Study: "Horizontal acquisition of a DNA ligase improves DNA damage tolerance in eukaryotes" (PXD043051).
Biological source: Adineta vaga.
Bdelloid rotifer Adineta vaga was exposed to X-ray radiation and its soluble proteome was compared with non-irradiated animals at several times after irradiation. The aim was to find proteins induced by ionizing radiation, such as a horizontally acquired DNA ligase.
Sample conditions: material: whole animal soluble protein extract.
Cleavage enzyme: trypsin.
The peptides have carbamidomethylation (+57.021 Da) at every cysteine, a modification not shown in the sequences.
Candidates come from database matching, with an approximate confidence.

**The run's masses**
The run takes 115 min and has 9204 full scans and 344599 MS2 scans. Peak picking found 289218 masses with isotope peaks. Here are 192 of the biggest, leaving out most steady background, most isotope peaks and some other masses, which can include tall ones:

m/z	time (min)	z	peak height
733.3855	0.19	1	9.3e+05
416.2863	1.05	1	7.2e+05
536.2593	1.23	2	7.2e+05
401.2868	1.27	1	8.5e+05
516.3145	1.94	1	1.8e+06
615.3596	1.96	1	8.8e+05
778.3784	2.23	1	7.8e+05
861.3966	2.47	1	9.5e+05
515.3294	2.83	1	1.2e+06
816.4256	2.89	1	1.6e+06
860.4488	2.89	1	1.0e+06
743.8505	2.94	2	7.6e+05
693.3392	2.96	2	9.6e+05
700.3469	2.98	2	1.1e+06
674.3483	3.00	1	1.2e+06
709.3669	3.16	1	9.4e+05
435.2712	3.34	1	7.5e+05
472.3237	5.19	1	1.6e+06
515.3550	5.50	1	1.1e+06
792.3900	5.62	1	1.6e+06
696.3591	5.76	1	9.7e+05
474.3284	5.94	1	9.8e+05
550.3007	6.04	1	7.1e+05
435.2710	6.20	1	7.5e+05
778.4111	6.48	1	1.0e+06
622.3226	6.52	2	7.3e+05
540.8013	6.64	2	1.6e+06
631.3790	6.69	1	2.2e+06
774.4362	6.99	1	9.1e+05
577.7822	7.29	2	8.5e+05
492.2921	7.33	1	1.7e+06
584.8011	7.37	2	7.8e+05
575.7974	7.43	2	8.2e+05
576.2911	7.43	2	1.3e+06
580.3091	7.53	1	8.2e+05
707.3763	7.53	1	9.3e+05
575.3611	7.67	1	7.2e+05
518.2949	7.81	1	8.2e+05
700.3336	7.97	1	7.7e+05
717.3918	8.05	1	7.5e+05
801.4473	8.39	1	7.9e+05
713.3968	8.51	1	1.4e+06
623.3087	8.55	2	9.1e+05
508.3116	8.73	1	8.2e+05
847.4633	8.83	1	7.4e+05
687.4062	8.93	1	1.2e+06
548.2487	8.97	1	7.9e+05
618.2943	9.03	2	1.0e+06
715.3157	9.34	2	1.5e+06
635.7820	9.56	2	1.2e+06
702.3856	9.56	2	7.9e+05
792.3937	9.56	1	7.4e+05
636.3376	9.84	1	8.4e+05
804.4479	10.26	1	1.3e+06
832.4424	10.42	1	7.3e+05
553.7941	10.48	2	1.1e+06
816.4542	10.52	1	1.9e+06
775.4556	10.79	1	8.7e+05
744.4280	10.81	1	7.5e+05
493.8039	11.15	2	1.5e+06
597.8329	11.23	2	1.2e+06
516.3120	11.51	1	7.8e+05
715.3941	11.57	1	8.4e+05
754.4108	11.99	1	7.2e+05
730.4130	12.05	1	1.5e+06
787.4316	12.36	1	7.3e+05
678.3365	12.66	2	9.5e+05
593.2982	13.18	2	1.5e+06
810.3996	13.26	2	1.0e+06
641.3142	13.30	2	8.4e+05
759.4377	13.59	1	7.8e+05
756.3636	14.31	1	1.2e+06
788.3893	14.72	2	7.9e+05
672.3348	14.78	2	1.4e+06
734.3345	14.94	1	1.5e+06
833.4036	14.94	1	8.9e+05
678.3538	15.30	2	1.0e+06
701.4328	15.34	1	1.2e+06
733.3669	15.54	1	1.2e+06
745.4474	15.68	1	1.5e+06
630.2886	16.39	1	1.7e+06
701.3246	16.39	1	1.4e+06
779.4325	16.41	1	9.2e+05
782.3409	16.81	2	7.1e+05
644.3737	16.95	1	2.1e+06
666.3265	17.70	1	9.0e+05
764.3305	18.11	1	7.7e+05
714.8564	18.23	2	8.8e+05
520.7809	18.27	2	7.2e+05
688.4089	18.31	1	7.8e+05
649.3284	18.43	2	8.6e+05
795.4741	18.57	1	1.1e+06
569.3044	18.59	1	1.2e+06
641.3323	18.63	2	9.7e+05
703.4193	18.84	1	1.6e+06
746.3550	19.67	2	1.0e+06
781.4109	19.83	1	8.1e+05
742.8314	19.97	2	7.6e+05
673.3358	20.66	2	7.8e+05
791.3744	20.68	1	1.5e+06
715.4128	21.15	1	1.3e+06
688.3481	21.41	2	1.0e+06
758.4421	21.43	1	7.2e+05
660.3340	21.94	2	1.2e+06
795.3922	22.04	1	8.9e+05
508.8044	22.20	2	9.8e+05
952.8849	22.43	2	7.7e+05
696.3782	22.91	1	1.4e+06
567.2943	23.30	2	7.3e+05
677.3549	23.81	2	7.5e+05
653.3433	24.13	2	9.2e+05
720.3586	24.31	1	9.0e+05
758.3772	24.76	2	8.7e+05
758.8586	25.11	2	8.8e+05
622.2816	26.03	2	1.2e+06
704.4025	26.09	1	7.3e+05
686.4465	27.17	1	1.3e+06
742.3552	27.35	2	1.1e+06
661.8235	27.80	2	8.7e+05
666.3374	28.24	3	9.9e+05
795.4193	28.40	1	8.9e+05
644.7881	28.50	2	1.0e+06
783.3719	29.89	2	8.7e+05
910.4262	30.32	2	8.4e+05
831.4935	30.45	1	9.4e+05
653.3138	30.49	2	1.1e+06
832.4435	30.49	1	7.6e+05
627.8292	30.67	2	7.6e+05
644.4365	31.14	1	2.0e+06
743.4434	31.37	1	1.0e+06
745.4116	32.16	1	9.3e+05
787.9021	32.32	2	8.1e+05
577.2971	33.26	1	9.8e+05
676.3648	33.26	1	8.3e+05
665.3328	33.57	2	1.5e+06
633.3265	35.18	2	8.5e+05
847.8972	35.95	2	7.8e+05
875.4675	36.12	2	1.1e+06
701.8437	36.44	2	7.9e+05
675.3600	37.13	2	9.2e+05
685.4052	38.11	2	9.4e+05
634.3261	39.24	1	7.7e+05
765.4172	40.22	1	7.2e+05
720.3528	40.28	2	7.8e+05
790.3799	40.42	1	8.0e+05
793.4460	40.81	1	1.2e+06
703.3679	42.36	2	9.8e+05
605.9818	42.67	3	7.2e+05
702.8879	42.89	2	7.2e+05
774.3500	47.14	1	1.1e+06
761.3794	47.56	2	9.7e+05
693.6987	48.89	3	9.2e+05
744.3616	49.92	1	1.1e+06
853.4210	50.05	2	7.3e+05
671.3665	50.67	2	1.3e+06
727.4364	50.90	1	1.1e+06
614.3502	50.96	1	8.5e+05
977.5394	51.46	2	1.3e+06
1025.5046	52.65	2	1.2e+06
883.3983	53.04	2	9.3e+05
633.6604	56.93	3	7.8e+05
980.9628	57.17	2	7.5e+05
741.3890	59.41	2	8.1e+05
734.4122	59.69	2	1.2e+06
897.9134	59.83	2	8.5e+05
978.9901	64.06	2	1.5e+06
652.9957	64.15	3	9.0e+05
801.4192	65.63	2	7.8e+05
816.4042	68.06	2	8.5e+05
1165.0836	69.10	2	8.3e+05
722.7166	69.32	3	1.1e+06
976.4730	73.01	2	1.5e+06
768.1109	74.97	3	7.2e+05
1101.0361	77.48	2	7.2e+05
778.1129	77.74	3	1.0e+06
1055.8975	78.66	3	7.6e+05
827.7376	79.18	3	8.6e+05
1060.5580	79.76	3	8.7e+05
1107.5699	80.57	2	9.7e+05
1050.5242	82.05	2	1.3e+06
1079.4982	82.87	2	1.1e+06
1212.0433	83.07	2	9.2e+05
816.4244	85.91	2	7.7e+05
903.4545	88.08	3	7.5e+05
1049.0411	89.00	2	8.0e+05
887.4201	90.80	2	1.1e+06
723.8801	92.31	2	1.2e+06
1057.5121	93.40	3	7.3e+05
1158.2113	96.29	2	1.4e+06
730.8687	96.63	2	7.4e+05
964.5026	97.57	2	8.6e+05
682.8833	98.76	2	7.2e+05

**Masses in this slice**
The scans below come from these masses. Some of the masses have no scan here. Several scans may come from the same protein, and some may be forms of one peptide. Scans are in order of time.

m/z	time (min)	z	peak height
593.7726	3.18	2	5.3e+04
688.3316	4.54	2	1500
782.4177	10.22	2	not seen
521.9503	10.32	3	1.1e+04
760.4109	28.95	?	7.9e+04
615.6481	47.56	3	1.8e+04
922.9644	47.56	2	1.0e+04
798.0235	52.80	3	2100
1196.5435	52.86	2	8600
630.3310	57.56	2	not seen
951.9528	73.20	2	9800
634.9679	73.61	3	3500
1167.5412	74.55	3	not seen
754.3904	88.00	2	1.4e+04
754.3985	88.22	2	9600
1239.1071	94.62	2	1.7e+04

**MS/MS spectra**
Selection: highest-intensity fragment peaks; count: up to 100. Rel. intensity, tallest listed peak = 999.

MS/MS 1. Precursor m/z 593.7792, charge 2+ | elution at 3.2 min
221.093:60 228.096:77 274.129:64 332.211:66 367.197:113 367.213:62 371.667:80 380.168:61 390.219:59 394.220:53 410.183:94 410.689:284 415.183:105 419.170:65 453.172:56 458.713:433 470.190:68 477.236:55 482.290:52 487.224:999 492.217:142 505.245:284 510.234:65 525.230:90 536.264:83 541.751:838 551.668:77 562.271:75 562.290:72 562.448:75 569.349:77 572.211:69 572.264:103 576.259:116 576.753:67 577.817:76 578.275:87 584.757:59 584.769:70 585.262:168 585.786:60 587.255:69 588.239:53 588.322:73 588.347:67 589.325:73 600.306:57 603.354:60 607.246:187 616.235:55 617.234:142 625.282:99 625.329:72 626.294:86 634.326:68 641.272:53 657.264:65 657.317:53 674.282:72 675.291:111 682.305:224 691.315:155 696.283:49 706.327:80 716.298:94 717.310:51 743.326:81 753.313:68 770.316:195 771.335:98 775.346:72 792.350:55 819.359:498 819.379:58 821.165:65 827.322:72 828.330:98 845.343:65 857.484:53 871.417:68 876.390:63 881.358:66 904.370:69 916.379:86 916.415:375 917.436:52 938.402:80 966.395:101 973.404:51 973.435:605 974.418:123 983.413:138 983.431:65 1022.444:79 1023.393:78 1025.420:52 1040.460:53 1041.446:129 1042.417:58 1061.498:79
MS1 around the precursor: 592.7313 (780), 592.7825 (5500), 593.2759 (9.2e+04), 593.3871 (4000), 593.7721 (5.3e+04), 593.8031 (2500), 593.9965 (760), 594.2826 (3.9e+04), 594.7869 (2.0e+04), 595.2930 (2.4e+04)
Annotation:
YG internal	221.093
y3+	367.197
y7++	410.183
b8++	410.689
HGEE internal	453.172
y8++	458.713
y9++	487.224
b9++	492.217
b5+	505.245
b6+	562.271
prec-H2O++	584.769
prec-NH3++	585.262
y5+	625.282
b7-NH3+	674.282
y6+	682.305
b7+	691.315
y7+	819.359
y8+	916.415
b9-NH3+	966.395
y9+	973.435
b9+	983.431
b10-H2O+	1022.444
b10+	1040.460
Putative IDs: {"NVGPHGEEYGK": "99%"}
Source protein: DUF3504 domain-containing protein (BJG266_LOCUS7914, A0A815LK52, Adineta steineri)

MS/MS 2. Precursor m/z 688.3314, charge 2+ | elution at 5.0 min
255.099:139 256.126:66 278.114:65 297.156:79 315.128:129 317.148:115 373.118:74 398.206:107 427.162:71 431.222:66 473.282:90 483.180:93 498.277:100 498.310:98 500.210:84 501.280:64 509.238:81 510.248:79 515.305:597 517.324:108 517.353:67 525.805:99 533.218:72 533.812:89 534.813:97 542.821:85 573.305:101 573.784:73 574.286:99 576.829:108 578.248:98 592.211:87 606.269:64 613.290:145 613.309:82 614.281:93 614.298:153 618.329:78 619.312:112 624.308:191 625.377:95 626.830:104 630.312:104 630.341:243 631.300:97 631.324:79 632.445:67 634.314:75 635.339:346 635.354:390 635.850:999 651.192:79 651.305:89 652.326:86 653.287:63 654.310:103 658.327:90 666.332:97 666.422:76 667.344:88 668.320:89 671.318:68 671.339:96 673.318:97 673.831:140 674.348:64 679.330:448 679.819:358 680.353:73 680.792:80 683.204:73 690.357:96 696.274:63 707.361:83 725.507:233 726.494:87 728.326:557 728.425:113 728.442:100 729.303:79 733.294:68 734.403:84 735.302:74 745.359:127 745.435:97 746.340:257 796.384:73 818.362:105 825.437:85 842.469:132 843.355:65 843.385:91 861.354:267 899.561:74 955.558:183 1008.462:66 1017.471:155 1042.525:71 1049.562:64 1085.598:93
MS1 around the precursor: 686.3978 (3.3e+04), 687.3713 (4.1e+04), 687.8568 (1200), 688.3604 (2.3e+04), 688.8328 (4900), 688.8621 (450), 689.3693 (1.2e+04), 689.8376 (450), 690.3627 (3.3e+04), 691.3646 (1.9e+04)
Annotation:
b4+	317.148
y4-NH3+	498.277
b6-H2O+	500.210
b10++	509.238
y4+	515.305
y10++	573.784
y10++ 13C	574.286
b7-H2O+	613.290
y5-NH3+	613.309
b7-NH3+	614.281
y11++	624.308
y5+	630.341
b7+	631.300
y12-NH3++	651.305
prec-H2O++	679.330
prec-NH3++	679.819
b8-H2O+	728.326
b8-NH3+	729.303
y6+	745.359
b8+	746.340
b9-H2O+	843.355
b9+	861.354
b10+	1017.471
Putative IDs: {"GATSSNLDDRPSR": "45%", "GATSSNIDDRPSR": "45%"}
The sequence fits with Ile and with Leu.
Source protein: DUF3504 domain-containing protein (BJG266_LOCUS7914, A0A815LK52, Adineta steineri)

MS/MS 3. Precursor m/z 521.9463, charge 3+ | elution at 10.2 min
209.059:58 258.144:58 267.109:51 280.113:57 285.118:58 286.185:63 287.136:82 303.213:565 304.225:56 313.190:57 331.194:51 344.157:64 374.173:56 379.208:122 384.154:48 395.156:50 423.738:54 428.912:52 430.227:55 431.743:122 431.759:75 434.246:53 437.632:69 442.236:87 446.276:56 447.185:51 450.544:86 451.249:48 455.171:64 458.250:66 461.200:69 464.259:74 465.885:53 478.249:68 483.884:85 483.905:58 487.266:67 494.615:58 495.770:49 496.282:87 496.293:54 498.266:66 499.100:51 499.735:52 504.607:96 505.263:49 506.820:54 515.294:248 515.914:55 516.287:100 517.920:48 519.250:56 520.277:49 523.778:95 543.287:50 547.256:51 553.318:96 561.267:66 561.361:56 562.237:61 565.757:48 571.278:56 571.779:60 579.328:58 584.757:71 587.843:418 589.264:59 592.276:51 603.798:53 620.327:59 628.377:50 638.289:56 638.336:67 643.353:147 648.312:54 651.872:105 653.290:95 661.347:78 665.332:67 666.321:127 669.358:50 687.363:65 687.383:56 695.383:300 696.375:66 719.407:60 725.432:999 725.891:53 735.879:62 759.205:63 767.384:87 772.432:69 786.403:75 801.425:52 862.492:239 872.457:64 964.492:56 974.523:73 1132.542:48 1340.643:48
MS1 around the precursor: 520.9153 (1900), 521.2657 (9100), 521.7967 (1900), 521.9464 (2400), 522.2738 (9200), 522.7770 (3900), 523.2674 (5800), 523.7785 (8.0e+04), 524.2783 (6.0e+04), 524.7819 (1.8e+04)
Annotation:
y2-NH3+	286.185
SQA internal	287.136
y2+	303.213
QAI internal	313.190
IQH internal	379.208
y7++	431.743
b5+	461.200
y8-NH3++	487.266
y8++	495.770
y4-NH3+	498.266
y4+	515.294
y10-NH3++	579.328
y10++	587.843
y5+	628.377
y11-NH3++	643.353
y11++	651.872
y12++	695.383
y6+	725.432
y7+	862.492
Putative IDs: {"SSSQAIQHPLPDKR": "99%"}
Source protein: a variant or close relative of DUF3504 domain-containing protein (BJG266_LOCUS7914, A0A815LK52, Adineta steineri)

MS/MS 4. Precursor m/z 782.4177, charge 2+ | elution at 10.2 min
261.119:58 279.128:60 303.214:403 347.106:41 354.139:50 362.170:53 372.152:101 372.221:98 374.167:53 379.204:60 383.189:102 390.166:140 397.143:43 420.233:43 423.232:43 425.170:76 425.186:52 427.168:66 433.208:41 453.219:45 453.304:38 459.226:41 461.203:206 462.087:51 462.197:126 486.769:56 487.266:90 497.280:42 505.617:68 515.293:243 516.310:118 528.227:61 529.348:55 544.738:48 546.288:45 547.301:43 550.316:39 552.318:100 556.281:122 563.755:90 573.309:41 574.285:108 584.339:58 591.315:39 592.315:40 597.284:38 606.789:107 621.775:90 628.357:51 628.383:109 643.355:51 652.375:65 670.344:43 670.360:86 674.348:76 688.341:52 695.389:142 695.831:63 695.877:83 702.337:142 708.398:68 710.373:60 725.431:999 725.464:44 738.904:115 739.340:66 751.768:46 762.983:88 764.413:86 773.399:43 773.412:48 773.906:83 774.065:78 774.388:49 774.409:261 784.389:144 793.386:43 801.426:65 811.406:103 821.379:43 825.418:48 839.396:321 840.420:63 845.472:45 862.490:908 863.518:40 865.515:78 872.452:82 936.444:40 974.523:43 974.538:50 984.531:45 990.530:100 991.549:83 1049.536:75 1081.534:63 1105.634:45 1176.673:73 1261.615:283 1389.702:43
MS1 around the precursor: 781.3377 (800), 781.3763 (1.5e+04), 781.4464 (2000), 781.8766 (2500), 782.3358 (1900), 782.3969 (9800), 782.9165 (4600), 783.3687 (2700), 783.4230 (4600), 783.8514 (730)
Same neutral mass as scan 3, in a different charge state and at about the same time. Shared peaks include scan 3's b5+, y2+, y4+, y5+, y6+, y7+ and y12++.
Annotation:
y2+	303.214
b4-H2O+	372.152
SSQA internal	374.167
b4+	390.166
y7-NH3++	423.232
b5+	461.203
y8-H2O++	486.769
y8-NH3++	487.266
y4-H2O+	497.280
y4+	515.293
a6+	546.288
y9++	552.318
b6-H2O+	556.281
b6+	574.285
y5+	628.383
y11-NH3++	643.355
a7+	674.348
y12++	695.389
b7+	702.337
y6-NH3+	708.398
y6+	725.431
y13++	738.904
prec-H2O++	773.412
prec-NH3++	773.906
a8+	811.406
b8-H2O+	821.379
b8+	839.396
y7-NH3+	845.472
y7+	862.490
b9+	936.444
y8+	990.530
b10+	1049.536
b12+	1261.615
b13+	1389.702
Putative IDs: {"SSSQAIQHPLPDKR": "99%"}
Source protein: a variant or close relative of DUF3504 domain-containing protein (BJG266_LOCUS7914, A0A815LK52, Adineta steineri)

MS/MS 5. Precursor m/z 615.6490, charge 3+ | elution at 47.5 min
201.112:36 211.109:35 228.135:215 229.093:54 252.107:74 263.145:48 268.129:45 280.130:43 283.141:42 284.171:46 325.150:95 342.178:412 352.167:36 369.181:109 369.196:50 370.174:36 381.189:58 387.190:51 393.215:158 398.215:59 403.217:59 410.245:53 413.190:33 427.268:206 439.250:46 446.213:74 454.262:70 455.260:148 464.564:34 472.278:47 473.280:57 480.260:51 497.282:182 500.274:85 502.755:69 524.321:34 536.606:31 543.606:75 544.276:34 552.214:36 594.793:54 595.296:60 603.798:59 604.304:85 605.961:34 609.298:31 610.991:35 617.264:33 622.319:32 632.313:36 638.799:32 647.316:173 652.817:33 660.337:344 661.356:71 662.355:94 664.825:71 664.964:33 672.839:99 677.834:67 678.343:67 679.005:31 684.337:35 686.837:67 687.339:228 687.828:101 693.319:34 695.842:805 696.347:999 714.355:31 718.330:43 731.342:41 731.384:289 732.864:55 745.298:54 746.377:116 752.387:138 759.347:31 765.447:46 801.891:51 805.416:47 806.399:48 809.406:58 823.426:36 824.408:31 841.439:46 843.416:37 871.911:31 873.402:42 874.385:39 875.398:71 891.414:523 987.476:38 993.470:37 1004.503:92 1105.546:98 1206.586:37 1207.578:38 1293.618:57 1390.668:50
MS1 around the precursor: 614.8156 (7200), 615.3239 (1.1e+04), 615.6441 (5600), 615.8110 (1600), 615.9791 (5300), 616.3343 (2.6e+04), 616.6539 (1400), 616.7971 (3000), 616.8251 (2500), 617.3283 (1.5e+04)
Annotation:
b2-NH3+	211.109
b2+	228.135
NN internal	229.093
NH internal	252.107
y2+	284.171
b3-NH3+	325.150
b3+	342.178
y3-NH3+	381.189
PSTT internal	387.190
y3+	398.215
STTL internal	403.217
a4+	427.268
y7++	446.213
b4+	455.260
y4-NH3+	480.260
y4+	497.282
PSTTL internal	500.274
y8++	502.755
y9-H2O++	544.276
y10-H2O++	594.793
y10-NH3++	595.296
y10++	603.798
y10++ 13C	604.304
b6-NH3+	622.319
y11-NH3++	638.799
y11++	647.316
y5+	660.337
y12-H2O++	686.837
y12-NH3++	687.339
y12++	695.842
y12++ 13C	696.347
y6-NH3+	714.355
y6+	731.384
y13++	752.387
y14++	809.406
b8-H2O+	823.426
b8-NH3+	824.408
b8+	841.439
y7-NH3+	874.385
y7+	891.414
y8-NH3+	987.476
y8+	1004.503
y9+	1105.546
y10+	1206.586
y11+	1293.618
y12+	1390.668
Putative IDs: {"LNNLPSTTLCAYVNHK": "99%"}
Source protein: DUF3504 domain-containing protein (BJG266_LOCUS7914, A0A815LK52, Adineta steineri)

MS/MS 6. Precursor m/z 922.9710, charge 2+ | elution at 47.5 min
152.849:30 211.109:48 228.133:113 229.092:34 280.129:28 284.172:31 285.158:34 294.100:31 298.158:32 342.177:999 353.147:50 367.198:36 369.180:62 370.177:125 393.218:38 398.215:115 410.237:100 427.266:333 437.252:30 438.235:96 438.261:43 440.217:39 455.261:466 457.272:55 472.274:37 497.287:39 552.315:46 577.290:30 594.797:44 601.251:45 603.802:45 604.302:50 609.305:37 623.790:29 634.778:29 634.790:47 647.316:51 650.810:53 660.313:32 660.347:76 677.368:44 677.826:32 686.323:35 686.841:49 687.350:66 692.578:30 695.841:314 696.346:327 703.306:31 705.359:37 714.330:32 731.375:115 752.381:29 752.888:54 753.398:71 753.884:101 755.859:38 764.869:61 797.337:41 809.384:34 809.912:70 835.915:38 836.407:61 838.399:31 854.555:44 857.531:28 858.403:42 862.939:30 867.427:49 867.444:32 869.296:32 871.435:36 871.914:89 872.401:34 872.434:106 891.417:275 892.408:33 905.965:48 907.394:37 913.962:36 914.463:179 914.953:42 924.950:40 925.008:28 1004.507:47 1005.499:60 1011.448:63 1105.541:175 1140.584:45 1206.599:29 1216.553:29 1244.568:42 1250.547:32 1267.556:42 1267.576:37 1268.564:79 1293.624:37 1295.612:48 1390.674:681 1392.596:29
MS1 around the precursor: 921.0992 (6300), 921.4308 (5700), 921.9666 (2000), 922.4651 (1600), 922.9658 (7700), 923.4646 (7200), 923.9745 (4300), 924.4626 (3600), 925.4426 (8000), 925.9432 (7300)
The same neutral mass as scan 5, at another charge and at about the same time. Recurring here: that scan's y9+, y10+, y10++, y11+, y11++, y12+, y12++ and y13++.
Annotation:
b2-NH3+	211.109
b2+	228.133
NN internal	229.092
y2+	284.172
b3+	342.177
y3+	398.215
a4+	427.266
b4-H2O+	437.252
b4-NH3+	438.235
b4+	455.261
y4+	497.287
b5+	552.315
y10-H2O++	594.797
y10++	603.802
y10++ 13C	604.302
y11++	647.316
y5+	660.347
y12-H2O++	686.841
y12++	695.841
y12++ 13C	696.346
y6+	731.375
y13++	752.381
y7+	891.417
prec-H2O++	913.962
prec-NH3++	914.463
y8+	1004.507
y9+	1105.541
y10+	1206.599
y11+	1293.624
y12+	1390.674
Putative IDs: {"LNNLPSTTLCAYVNHK": "99%"}
Source protein: DUF3504 domain-containing protein (BJG266_LOCUS7914, A0A815LK52, Adineta steineri)

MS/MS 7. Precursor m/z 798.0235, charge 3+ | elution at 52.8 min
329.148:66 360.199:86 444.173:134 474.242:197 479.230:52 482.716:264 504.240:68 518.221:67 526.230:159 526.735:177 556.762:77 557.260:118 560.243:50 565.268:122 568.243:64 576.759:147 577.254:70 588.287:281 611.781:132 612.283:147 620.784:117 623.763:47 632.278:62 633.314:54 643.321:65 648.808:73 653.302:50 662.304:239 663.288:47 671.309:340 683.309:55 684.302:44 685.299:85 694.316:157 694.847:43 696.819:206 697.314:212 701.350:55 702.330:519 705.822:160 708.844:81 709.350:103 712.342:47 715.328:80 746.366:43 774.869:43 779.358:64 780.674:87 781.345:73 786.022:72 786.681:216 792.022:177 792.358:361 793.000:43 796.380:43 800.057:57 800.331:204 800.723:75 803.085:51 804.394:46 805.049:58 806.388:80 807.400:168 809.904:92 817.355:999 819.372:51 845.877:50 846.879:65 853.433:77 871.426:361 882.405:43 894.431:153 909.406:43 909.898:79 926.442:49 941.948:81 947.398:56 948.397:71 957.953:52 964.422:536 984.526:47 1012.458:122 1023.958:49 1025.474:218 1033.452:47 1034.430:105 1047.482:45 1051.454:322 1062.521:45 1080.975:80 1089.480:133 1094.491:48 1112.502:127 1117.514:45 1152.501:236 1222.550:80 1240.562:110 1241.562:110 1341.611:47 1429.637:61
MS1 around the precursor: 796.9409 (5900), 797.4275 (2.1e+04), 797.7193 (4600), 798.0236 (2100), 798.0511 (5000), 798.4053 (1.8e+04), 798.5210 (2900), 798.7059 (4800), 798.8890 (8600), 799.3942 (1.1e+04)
Annotation:
b3+	329.148
y3+	360.199
b4+	444.173
y4+	474.242
y8++	482.716
b9-H2O++	504.240
y9++	526.230
y9++ 13C	526.735
b10++	556.762
b5+	557.260
y10-NH3++	568.243
y10++	576.759
y5+	588.287
b11-H2O++	611.781
b11-H2O++ 13C	612.283
b11++	620.784
y11-NH3++	632.278
b12-H2O++	662.304
b12++	671.309
y12++	684.302
y6-NH3+	685.299
b6+	694.316
y6+	702.330
b13-H2O++	705.822
b14-H2O++	779.358
prec-H2O+++	792.022
prec-NH3+++	792.358
y7-NH3+	800.331
b7+	807.400
y7+	817.355
b15++	845.877
b8+	894.431
y16-H2O++	909.406
y16-NH3++	909.898
y8-NH3+	947.398
y8+	964.422
y18-NH3++	1023.958
b9+	1025.474
y9-H2O+	1033.452
y9-NH3+	1034.430
y9+	1051.454
b19++	1080.975
y19++	1089.480
b10-H2O+	1094.491
b10+	1112.502
y10+	1152.501
b11-H2O+	1222.550
b11+	1240.562
b11+ 13C	1241.562
b12+	1341.611
Putative IDs: {"DVNDIHLSMSQTSFDNNNQGR": "99%"}
Source protein: DUF3504 domain-containing protein (BJG266_LOCUS7914, A0A815LK52, Adineta steineri)

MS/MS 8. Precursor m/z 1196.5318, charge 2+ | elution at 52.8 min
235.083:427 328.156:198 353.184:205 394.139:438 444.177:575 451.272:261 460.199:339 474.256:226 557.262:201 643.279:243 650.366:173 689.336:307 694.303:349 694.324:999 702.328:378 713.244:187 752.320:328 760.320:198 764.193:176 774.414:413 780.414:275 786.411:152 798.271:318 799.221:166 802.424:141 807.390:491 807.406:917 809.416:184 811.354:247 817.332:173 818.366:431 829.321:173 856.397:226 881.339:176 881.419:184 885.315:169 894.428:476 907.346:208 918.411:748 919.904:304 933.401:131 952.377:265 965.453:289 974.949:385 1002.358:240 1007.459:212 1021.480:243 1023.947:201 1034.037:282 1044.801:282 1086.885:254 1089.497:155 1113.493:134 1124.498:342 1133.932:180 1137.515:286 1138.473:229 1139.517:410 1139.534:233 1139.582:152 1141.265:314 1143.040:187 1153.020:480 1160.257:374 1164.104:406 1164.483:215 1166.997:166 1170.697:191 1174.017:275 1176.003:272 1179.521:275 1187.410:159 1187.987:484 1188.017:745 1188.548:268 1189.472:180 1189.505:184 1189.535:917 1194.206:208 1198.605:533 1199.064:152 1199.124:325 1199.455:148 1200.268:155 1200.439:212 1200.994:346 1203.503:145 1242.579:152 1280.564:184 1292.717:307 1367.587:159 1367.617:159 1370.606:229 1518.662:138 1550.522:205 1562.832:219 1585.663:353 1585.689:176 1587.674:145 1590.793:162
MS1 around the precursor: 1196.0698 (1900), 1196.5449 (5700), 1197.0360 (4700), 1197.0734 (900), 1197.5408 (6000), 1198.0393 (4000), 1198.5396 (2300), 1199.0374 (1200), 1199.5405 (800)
Same neutral mass as scan 7, at another charge and at about the same time. The peaks in common include scan 7's b4+, b5+, b6+, b7+, b8+, y6+ and y19++.
Annotation:
b4+	444.177
b5+	557.262
b6+	694.324
y6+	702.328
b7+	807.406
b8+	894.428
y16++	918.411
y17++	974.949
b9-H2O+	1007.459
y18-NH3++	1023.947
y19++	1089.497
prec-NH3++	1188.017
y11+	1280.564
y12+	1367.587
y14+	1585.663
Putative IDs: {"DVNDIHLSMSQTSFDNNNQGR": "90%"}
Source protein: DUF3504 domain-containing protein (BJG266_LOCUS7914, A0A815LK52, Adineta steineri)

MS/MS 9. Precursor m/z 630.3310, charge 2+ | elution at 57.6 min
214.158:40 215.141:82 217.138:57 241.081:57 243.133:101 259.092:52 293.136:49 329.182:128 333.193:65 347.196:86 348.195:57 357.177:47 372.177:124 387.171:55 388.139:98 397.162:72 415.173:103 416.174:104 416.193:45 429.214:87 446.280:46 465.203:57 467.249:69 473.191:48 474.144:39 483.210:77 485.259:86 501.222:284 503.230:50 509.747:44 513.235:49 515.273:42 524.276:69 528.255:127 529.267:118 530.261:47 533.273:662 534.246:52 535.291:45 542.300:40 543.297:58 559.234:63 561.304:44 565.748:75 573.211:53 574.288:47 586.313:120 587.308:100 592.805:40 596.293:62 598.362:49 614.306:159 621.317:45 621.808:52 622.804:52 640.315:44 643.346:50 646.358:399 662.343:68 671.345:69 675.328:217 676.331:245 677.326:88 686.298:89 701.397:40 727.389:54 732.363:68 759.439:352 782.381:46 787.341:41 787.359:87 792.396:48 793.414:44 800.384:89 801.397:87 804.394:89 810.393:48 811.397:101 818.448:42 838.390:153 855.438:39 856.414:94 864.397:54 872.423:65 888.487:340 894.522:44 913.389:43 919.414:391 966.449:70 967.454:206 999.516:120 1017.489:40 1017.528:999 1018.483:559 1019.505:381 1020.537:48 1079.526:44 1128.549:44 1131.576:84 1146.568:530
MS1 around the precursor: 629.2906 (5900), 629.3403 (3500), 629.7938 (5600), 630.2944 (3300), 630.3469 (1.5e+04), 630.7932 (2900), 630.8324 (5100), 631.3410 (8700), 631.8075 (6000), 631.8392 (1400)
Annotation:
a2+	215.141
EE-H2O internal	241.081
b2+	243.133
EE internal	259.092
y3-H2O+	329.182
y3+	347.196
b3+	372.177
EEE internal	388.139
LWE internal	429.214
b4-H2O+	483.210
EELL internal	485.259
b4+	501.222
y4+	533.273
ELLW internal	542.300
a5+	586.313
b5-H2O+	596.293
b5+	614.306
prec-H2O++	621.317
prec-NH3++	621.808
y5+	646.358
b6+	727.389
y6+	759.439
y7+	888.487
y8-H2O+	999.516
y8+	1017.528
y9-H2O+	1128.549
y9+	1146.568
Putative IDs: {"IEEELLWEAK": "99%"}
Source protein: DUF3504 domain-containing protein (BJG266_LOCUS7914, A0A815LK52, Adineta steineri)

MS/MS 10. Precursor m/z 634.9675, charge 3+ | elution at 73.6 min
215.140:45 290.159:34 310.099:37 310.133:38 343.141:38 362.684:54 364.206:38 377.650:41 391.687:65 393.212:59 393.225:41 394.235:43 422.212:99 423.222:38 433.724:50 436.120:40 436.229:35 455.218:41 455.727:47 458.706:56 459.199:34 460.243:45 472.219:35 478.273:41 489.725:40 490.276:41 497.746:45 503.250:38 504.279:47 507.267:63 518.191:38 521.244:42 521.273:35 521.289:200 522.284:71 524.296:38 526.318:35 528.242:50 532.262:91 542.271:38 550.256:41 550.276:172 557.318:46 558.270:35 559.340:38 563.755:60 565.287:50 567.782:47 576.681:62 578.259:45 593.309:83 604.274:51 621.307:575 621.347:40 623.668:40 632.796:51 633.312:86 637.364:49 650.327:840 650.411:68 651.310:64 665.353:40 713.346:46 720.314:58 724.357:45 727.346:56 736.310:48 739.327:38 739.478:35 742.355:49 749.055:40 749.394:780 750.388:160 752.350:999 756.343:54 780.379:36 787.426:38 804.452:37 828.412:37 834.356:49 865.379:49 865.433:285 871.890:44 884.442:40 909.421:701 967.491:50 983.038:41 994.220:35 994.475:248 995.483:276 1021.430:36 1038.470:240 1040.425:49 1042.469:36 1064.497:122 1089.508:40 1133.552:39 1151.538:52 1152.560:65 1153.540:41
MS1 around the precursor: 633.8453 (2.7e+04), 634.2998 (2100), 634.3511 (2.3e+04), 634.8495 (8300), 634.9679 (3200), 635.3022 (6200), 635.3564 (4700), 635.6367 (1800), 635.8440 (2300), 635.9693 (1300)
Annotation:
y3+	393.225
b4+	422.212
y7++	455.218
b10++	497.746
ECVE internal	518.191
y4+	521.289
b6-H2O+	532.262
b6+	550.276
b7-NH3+	604.274
b7+	621.307
y10-H2O++	632.796
y5+	650.327
a8+	724.357
y6+	749.394
b8+	752.350
b9+	865.433
y7+	909.421
b10+	994.475
b10+ 13C	995.483
y8-NH3+	1021.430
y8+	1038.470
y9-H2O+	1133.552
y9+	1151.538
Putative IDs: {"NHGIGAAMLECVEQFAR": "99%"}
Source protein: N-acetyltransferase domain-containing protein (EDS130_LOCUS26524, A0A813PM66, Adineta ricciae)

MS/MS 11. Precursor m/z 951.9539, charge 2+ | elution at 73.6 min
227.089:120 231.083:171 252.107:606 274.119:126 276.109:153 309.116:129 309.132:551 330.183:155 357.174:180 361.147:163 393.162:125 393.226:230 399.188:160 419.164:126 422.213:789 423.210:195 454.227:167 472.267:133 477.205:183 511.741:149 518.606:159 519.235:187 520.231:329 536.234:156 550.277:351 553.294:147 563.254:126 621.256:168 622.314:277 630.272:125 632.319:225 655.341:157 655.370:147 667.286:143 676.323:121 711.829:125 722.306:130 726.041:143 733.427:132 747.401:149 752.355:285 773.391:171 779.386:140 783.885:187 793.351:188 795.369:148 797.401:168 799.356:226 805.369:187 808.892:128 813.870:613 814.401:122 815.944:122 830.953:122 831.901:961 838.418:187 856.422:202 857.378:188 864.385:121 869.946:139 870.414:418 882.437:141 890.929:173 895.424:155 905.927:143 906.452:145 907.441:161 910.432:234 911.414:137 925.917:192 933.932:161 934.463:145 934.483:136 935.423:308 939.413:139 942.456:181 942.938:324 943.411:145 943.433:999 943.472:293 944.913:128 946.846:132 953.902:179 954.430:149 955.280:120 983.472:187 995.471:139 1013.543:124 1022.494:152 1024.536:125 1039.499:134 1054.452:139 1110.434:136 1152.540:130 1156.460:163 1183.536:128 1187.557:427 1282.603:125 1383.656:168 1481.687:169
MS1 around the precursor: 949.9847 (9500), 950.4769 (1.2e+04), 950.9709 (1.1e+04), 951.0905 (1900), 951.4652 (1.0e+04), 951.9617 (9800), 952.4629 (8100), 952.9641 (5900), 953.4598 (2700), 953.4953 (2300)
Same neutral mass as scan 10, at another charge and at about the same time. The peaks in common include that scan's b4+, b6+, b8+ and y3+.
Annotation:
b2+	252.107
b3+	309.132
y3+	393.226
b4+	422.213
b6+	550.277
y5-H2O+	632.319
b8+	752.355
prec-H2O++	942.938
prec-NH3++	943.433
y10+	1282.603
y13+	1481.687
Putative IDs: {"NHGIGAAMLECVEQFAR": "90%"}
Source protein: N-acetyltransferase domain-containing protein (EDS130_LOCUS26524, A0A813PM66, Adineta ricciae)

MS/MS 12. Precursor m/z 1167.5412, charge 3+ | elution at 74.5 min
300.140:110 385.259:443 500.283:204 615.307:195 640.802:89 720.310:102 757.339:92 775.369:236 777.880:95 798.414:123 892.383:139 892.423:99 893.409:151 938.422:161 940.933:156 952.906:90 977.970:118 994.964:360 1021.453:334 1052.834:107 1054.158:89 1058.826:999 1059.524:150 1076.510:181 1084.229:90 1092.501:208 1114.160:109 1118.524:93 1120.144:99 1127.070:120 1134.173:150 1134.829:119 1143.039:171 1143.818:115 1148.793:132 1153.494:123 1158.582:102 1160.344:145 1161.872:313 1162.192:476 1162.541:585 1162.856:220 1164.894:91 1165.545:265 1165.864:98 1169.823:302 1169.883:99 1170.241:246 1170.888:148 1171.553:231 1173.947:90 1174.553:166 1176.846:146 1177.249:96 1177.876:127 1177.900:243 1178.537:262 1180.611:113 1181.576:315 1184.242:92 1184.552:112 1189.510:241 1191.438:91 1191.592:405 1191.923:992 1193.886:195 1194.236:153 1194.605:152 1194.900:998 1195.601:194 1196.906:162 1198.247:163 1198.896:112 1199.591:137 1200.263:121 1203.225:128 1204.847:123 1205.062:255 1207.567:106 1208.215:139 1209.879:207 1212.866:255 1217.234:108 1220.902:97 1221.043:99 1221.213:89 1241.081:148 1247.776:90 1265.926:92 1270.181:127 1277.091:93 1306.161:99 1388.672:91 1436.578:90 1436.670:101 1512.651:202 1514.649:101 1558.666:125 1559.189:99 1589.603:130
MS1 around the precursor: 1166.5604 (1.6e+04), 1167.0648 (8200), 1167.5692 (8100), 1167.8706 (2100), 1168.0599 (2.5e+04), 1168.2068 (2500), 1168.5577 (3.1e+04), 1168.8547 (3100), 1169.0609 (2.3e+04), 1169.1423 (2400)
Annotation:
y3+	385.259
y4+	500.283
y5+	615.307
y7+	892.423
b16++	938.422
b17++	994.964
y8+	1021.453
y27+++	1058.826
b18++	1076.510
y9+	1092.501
y18-NH3++	1118.524
prec-NH3+++	1161.872
b20++	1205.062
y20++	1221.043
y12+	1512.651
b26++	1558.666
Putative IDs: {"YYPPSTTIHGMEEQQLIYEQAENYDDPLR": "90%"}
Source protein: a variant or close relative of DUF3504 domain-containing protein (BJG266_LOCUS7914, A0A815LK52, Adineta steineri)

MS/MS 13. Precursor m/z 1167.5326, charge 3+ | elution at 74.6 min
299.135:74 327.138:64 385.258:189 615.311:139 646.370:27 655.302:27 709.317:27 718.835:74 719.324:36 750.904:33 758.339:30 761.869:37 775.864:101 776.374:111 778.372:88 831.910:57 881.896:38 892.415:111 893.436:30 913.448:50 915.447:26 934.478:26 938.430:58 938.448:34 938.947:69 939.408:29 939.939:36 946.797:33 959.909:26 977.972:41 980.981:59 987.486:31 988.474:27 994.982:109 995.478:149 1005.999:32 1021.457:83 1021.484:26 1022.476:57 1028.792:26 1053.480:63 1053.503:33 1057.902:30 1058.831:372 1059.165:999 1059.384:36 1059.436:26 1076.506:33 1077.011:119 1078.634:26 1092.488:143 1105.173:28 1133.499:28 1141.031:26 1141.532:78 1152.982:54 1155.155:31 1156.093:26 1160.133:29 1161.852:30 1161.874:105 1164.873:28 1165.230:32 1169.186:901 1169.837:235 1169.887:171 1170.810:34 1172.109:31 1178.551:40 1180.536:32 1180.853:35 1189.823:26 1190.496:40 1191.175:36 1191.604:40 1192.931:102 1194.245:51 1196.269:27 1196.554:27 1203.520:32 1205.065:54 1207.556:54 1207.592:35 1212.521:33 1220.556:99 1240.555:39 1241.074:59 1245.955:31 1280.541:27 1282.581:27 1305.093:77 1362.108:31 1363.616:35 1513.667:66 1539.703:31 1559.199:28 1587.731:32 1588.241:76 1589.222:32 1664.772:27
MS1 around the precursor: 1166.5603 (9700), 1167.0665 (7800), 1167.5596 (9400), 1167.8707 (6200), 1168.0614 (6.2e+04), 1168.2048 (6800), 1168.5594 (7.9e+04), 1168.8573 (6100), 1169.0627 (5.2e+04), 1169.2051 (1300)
The same precursor as scan 12 and at about the same time. Recurring here: that scan's b18++, b20++, y3+, y5+, y7+, y8+, y9+ and y27+++.
Annotation:
a2+	299.135
b2+	327.138
y3+	385.258
y5+	615.311
b6+	709.317
y6+	778.372
b15++	881.896
y7+	892.415
b16++	938.430
b17++	994.982
b17++ 13C	995.478
y8+	1021.457
y17-H2O++	1053.503
y27+++	1058.831
y27+++ 13C	1059.165
b18++	1076.506
y9+	1092.488
b19++	1141.031
prec-NH3+++	1161.852
b20-NH3++	1196.554
y10-NH3+	1203.520
b20++	1205.065
y20-NH3++	1212.521
y10+	1220.556
b21++	1240.555
b22++	1305.093
b23++	1362.108
y27++	1587.731
y27++ 13C	1588.241
Putative IDs: {"YYPPSTTIHGMEEQQLIYEQAENYDDPLR": "90%"}
Source protein: a variant or close relative of DUF3504 domain-containing protein (BJG266_LOCUS7914, A0A815LK52, Adineta steineri)

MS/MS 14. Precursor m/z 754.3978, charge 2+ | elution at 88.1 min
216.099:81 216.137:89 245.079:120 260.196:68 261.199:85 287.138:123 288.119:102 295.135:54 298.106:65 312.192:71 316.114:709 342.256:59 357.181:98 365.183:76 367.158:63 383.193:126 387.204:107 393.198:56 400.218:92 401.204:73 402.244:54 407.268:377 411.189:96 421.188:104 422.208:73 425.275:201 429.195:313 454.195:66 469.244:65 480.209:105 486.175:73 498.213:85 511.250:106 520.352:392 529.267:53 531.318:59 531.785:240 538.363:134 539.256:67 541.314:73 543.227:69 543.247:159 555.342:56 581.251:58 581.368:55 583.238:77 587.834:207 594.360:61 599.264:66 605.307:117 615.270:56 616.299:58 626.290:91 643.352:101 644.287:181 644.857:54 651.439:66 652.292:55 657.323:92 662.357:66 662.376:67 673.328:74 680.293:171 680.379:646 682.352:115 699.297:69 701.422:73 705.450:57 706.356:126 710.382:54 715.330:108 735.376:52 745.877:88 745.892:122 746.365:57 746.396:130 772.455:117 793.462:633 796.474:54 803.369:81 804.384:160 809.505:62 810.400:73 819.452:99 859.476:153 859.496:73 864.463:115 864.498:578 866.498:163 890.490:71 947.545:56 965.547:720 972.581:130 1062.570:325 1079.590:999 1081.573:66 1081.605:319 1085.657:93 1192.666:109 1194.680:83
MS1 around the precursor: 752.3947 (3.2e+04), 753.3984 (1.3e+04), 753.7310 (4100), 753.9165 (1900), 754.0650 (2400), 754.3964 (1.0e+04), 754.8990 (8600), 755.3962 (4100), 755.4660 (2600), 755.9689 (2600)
Annotation:
NT internal	216.099
DE internal	245.079
y2+	260.196
a3+	288.119
b3-H2O+	298.106
b3+	316.114
LCL internal	387.204
LNTA internal	400.218
a4+	401.204
y3+	407.268
b4-H2O+	411.189
CLF internal	421.188
b4+	429.195
y4+	520.352
y9-NH3++	531.785
b5+	543.247
y10-H2O++	587.834
b6+	644.287
y5+	680.379
b7+	715.330
prec-NH3++	745.877
y6+	793.462
b8-H2O+	810.400
y7+	864.498
y8-H2O+	947.545
y8+	965.547
y9-NH3+	1062.570
y9+	1079.590
y10+	1192.666
Putative IDs: {"ADELNTALCLFLK": "99%"}
Source protein: DUF3504 domain-containing protein (BJG266_LOCUS7914, A0A815LK52, Adineta steineri)

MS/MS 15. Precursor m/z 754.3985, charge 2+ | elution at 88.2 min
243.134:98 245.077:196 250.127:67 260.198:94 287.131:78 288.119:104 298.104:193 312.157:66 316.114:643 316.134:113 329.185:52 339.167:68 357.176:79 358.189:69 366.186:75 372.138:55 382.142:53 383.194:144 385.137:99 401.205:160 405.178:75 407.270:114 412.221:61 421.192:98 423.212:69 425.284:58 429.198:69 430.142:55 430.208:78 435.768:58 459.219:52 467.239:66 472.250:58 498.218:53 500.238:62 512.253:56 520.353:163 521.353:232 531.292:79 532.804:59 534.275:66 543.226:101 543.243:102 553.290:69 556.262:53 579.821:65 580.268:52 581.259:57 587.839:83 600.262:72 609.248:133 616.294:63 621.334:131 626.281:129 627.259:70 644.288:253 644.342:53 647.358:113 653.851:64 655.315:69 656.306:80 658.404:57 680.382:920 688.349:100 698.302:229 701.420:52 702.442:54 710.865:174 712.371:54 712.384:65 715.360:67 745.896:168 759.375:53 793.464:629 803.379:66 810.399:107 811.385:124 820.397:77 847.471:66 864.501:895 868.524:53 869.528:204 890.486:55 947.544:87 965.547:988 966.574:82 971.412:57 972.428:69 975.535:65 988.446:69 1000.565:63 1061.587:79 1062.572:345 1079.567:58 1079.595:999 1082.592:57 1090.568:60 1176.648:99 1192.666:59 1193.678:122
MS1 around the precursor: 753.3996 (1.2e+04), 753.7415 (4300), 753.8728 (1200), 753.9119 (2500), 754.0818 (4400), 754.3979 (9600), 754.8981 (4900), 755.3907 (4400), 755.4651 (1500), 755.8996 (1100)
The same precursor as scan 14 and at about the same time. Recurring here: that scan's y3+, y4+, y5+, y6+, y7+, y8+, y9+ and y10+.
Annotation:
EL internal	243.134
DE internal	245.077
y2+	260.198
a3+	288.119
b3-H2O+	298.104
b3+	316.114
LNT internal	329.185
ELN-H2O internal	339.167
ELN internal	357.176
a4+	401.205
y3+	407.270
CLF internal	421.192
b4+	429.198
y4+	520.353
y9-H2O++	531.292
LCLF internal	534.275
b5+	543.243
y10-H2O++	587.839
a6+	616.294
b6-H2O+	626.281
b6-NH3+	627.259
b6+	644.288
y5+	680.382
b7-NH3+	698.302
prec-NH3++	745.896
y6+	793.464
b8-H2O+	810.399
b8-NH3+	811.385
y7-NH3+	847.471
y7+	864.501
y8-H2O+	947.544
y8+	965.547
b9-NH3+	971.412
b9+	988.446
y9-H2O+	1061.587
y9-NH3+	1062.572
y9+	1079.595
y10+	1192.666
Putative IDs: {"ADELNTALCLFLK": "99%"}
Source protein: DUF3504 domain-containing protein (BJG266_LOCUS7914, A0A815LK52, Adineta steineri)

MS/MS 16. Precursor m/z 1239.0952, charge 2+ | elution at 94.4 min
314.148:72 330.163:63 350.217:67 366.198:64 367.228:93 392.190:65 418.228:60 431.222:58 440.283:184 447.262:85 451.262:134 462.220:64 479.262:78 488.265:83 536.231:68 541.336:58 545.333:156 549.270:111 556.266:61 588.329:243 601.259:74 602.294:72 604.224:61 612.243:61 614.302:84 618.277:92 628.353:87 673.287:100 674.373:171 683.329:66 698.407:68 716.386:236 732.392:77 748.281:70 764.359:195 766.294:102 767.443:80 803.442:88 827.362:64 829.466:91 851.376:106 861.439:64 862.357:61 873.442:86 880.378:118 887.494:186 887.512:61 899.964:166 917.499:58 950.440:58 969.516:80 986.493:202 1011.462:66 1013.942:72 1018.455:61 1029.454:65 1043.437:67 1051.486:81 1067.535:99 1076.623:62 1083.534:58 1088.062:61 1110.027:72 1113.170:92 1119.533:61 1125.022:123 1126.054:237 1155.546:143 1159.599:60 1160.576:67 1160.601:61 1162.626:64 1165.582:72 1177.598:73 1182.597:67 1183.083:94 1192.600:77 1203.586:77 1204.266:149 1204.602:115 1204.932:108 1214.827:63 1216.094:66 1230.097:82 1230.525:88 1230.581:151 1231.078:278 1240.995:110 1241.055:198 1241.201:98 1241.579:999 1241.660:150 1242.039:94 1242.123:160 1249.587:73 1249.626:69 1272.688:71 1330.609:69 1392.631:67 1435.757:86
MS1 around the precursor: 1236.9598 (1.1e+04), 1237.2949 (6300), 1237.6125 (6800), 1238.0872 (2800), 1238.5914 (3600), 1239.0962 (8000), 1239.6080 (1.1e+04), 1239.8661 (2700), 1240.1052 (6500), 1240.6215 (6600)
Annotation:
y3+	451.262
y4+	588.329
y5+	716.386
b7-H2O+	748.281
b7+	766.294
y6+	829.466
y14++	899.964
y18++	1125.022
y9+	1159.599
y9+ 13C	1160.601
prec-H2O++	1230.097
prec-NH3++	1230.581
prec-NH3++ 13C	1231.078
y10+	1272.688
y11+	1435.757
Putative IDs: {"DLYDGDSIYYLCLGIQHYLR": "99%"}
Source protein: DUF3504 domain-containing protein (BJG266_LOCUS7914, A0A815LK52, Adineta steineri)

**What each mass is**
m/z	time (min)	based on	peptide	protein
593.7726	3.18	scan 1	NVGPHGEEYGK	DUF3504 domain-containing protein (A0A815LK52)
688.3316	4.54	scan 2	GATSSNLDDRPSR (I or L uncertain)	DUF3504 domain-containing protein (A0A815LK52)
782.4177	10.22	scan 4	SSSQAIQHPLPDKR	a variant or close relative of DUF3504 domain-containing protein (A0A815LK52)
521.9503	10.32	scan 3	SSSQAIQHPLPDKR	a variant or close relative of DUF3504 domain-containing protein (A0A815LK52)
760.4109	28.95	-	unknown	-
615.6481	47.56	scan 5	LNNLPSTTLCAYVNHK	DUF3504 domain-containing protein (A0A815LK52)
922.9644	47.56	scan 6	LNNLPSTTLCAYVNHK	DUF3504 domain-containing protein (A0A815LK52)
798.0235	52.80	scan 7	DVNDIHLSMSQTSFDNNNQGR	DUF3504 domain-containing protein (A0A815LK52)
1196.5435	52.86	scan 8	DVNDIHLSMSQTSFDNNNQGR	DUF3504 domain-containing protein (A0A815LK52)
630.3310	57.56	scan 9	IEEELLWEAK	DUF3504 domain-containing protein (A0A815LK52)
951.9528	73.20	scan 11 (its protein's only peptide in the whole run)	NHGIGAAMLECVEQFAR	N-acetyltransferase domain-containing protein (A0A813PM66) (rests on one peptide)
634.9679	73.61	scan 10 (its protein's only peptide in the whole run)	NHGIGAAMLECVEQFAR	N-acetyltransferase domain-containing protein (A0A813PM66) (rests on one peptide)
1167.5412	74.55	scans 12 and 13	YYPPSTTIHGMEEQQLIYEQAENYDDPLR	a variant or close relative of DUF3504 domain-containing protein (A0A815LK52)
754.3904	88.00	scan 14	ADELNTALCLFLK	DUF3504 domain-containing protein (A0A815LK52)
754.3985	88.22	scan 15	ADELNTALCLFLK	DUF3504 domain-containing protein (A0A815LK52)
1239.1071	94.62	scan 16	DLYDGDSIYYLCLGIQHYLR	DUF3504 domain-containing protein (A0A815LK52)

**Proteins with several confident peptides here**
- Scans 1, 2, 3, 4, 5, 6, 7, 8, 9, 12, 13, 14, 15 and 16: 9 peptides of DUF3504 domain-containing protein (BJG266_LOCUS7914, A0A815LK52, Adineta steineri) or of its close relatives.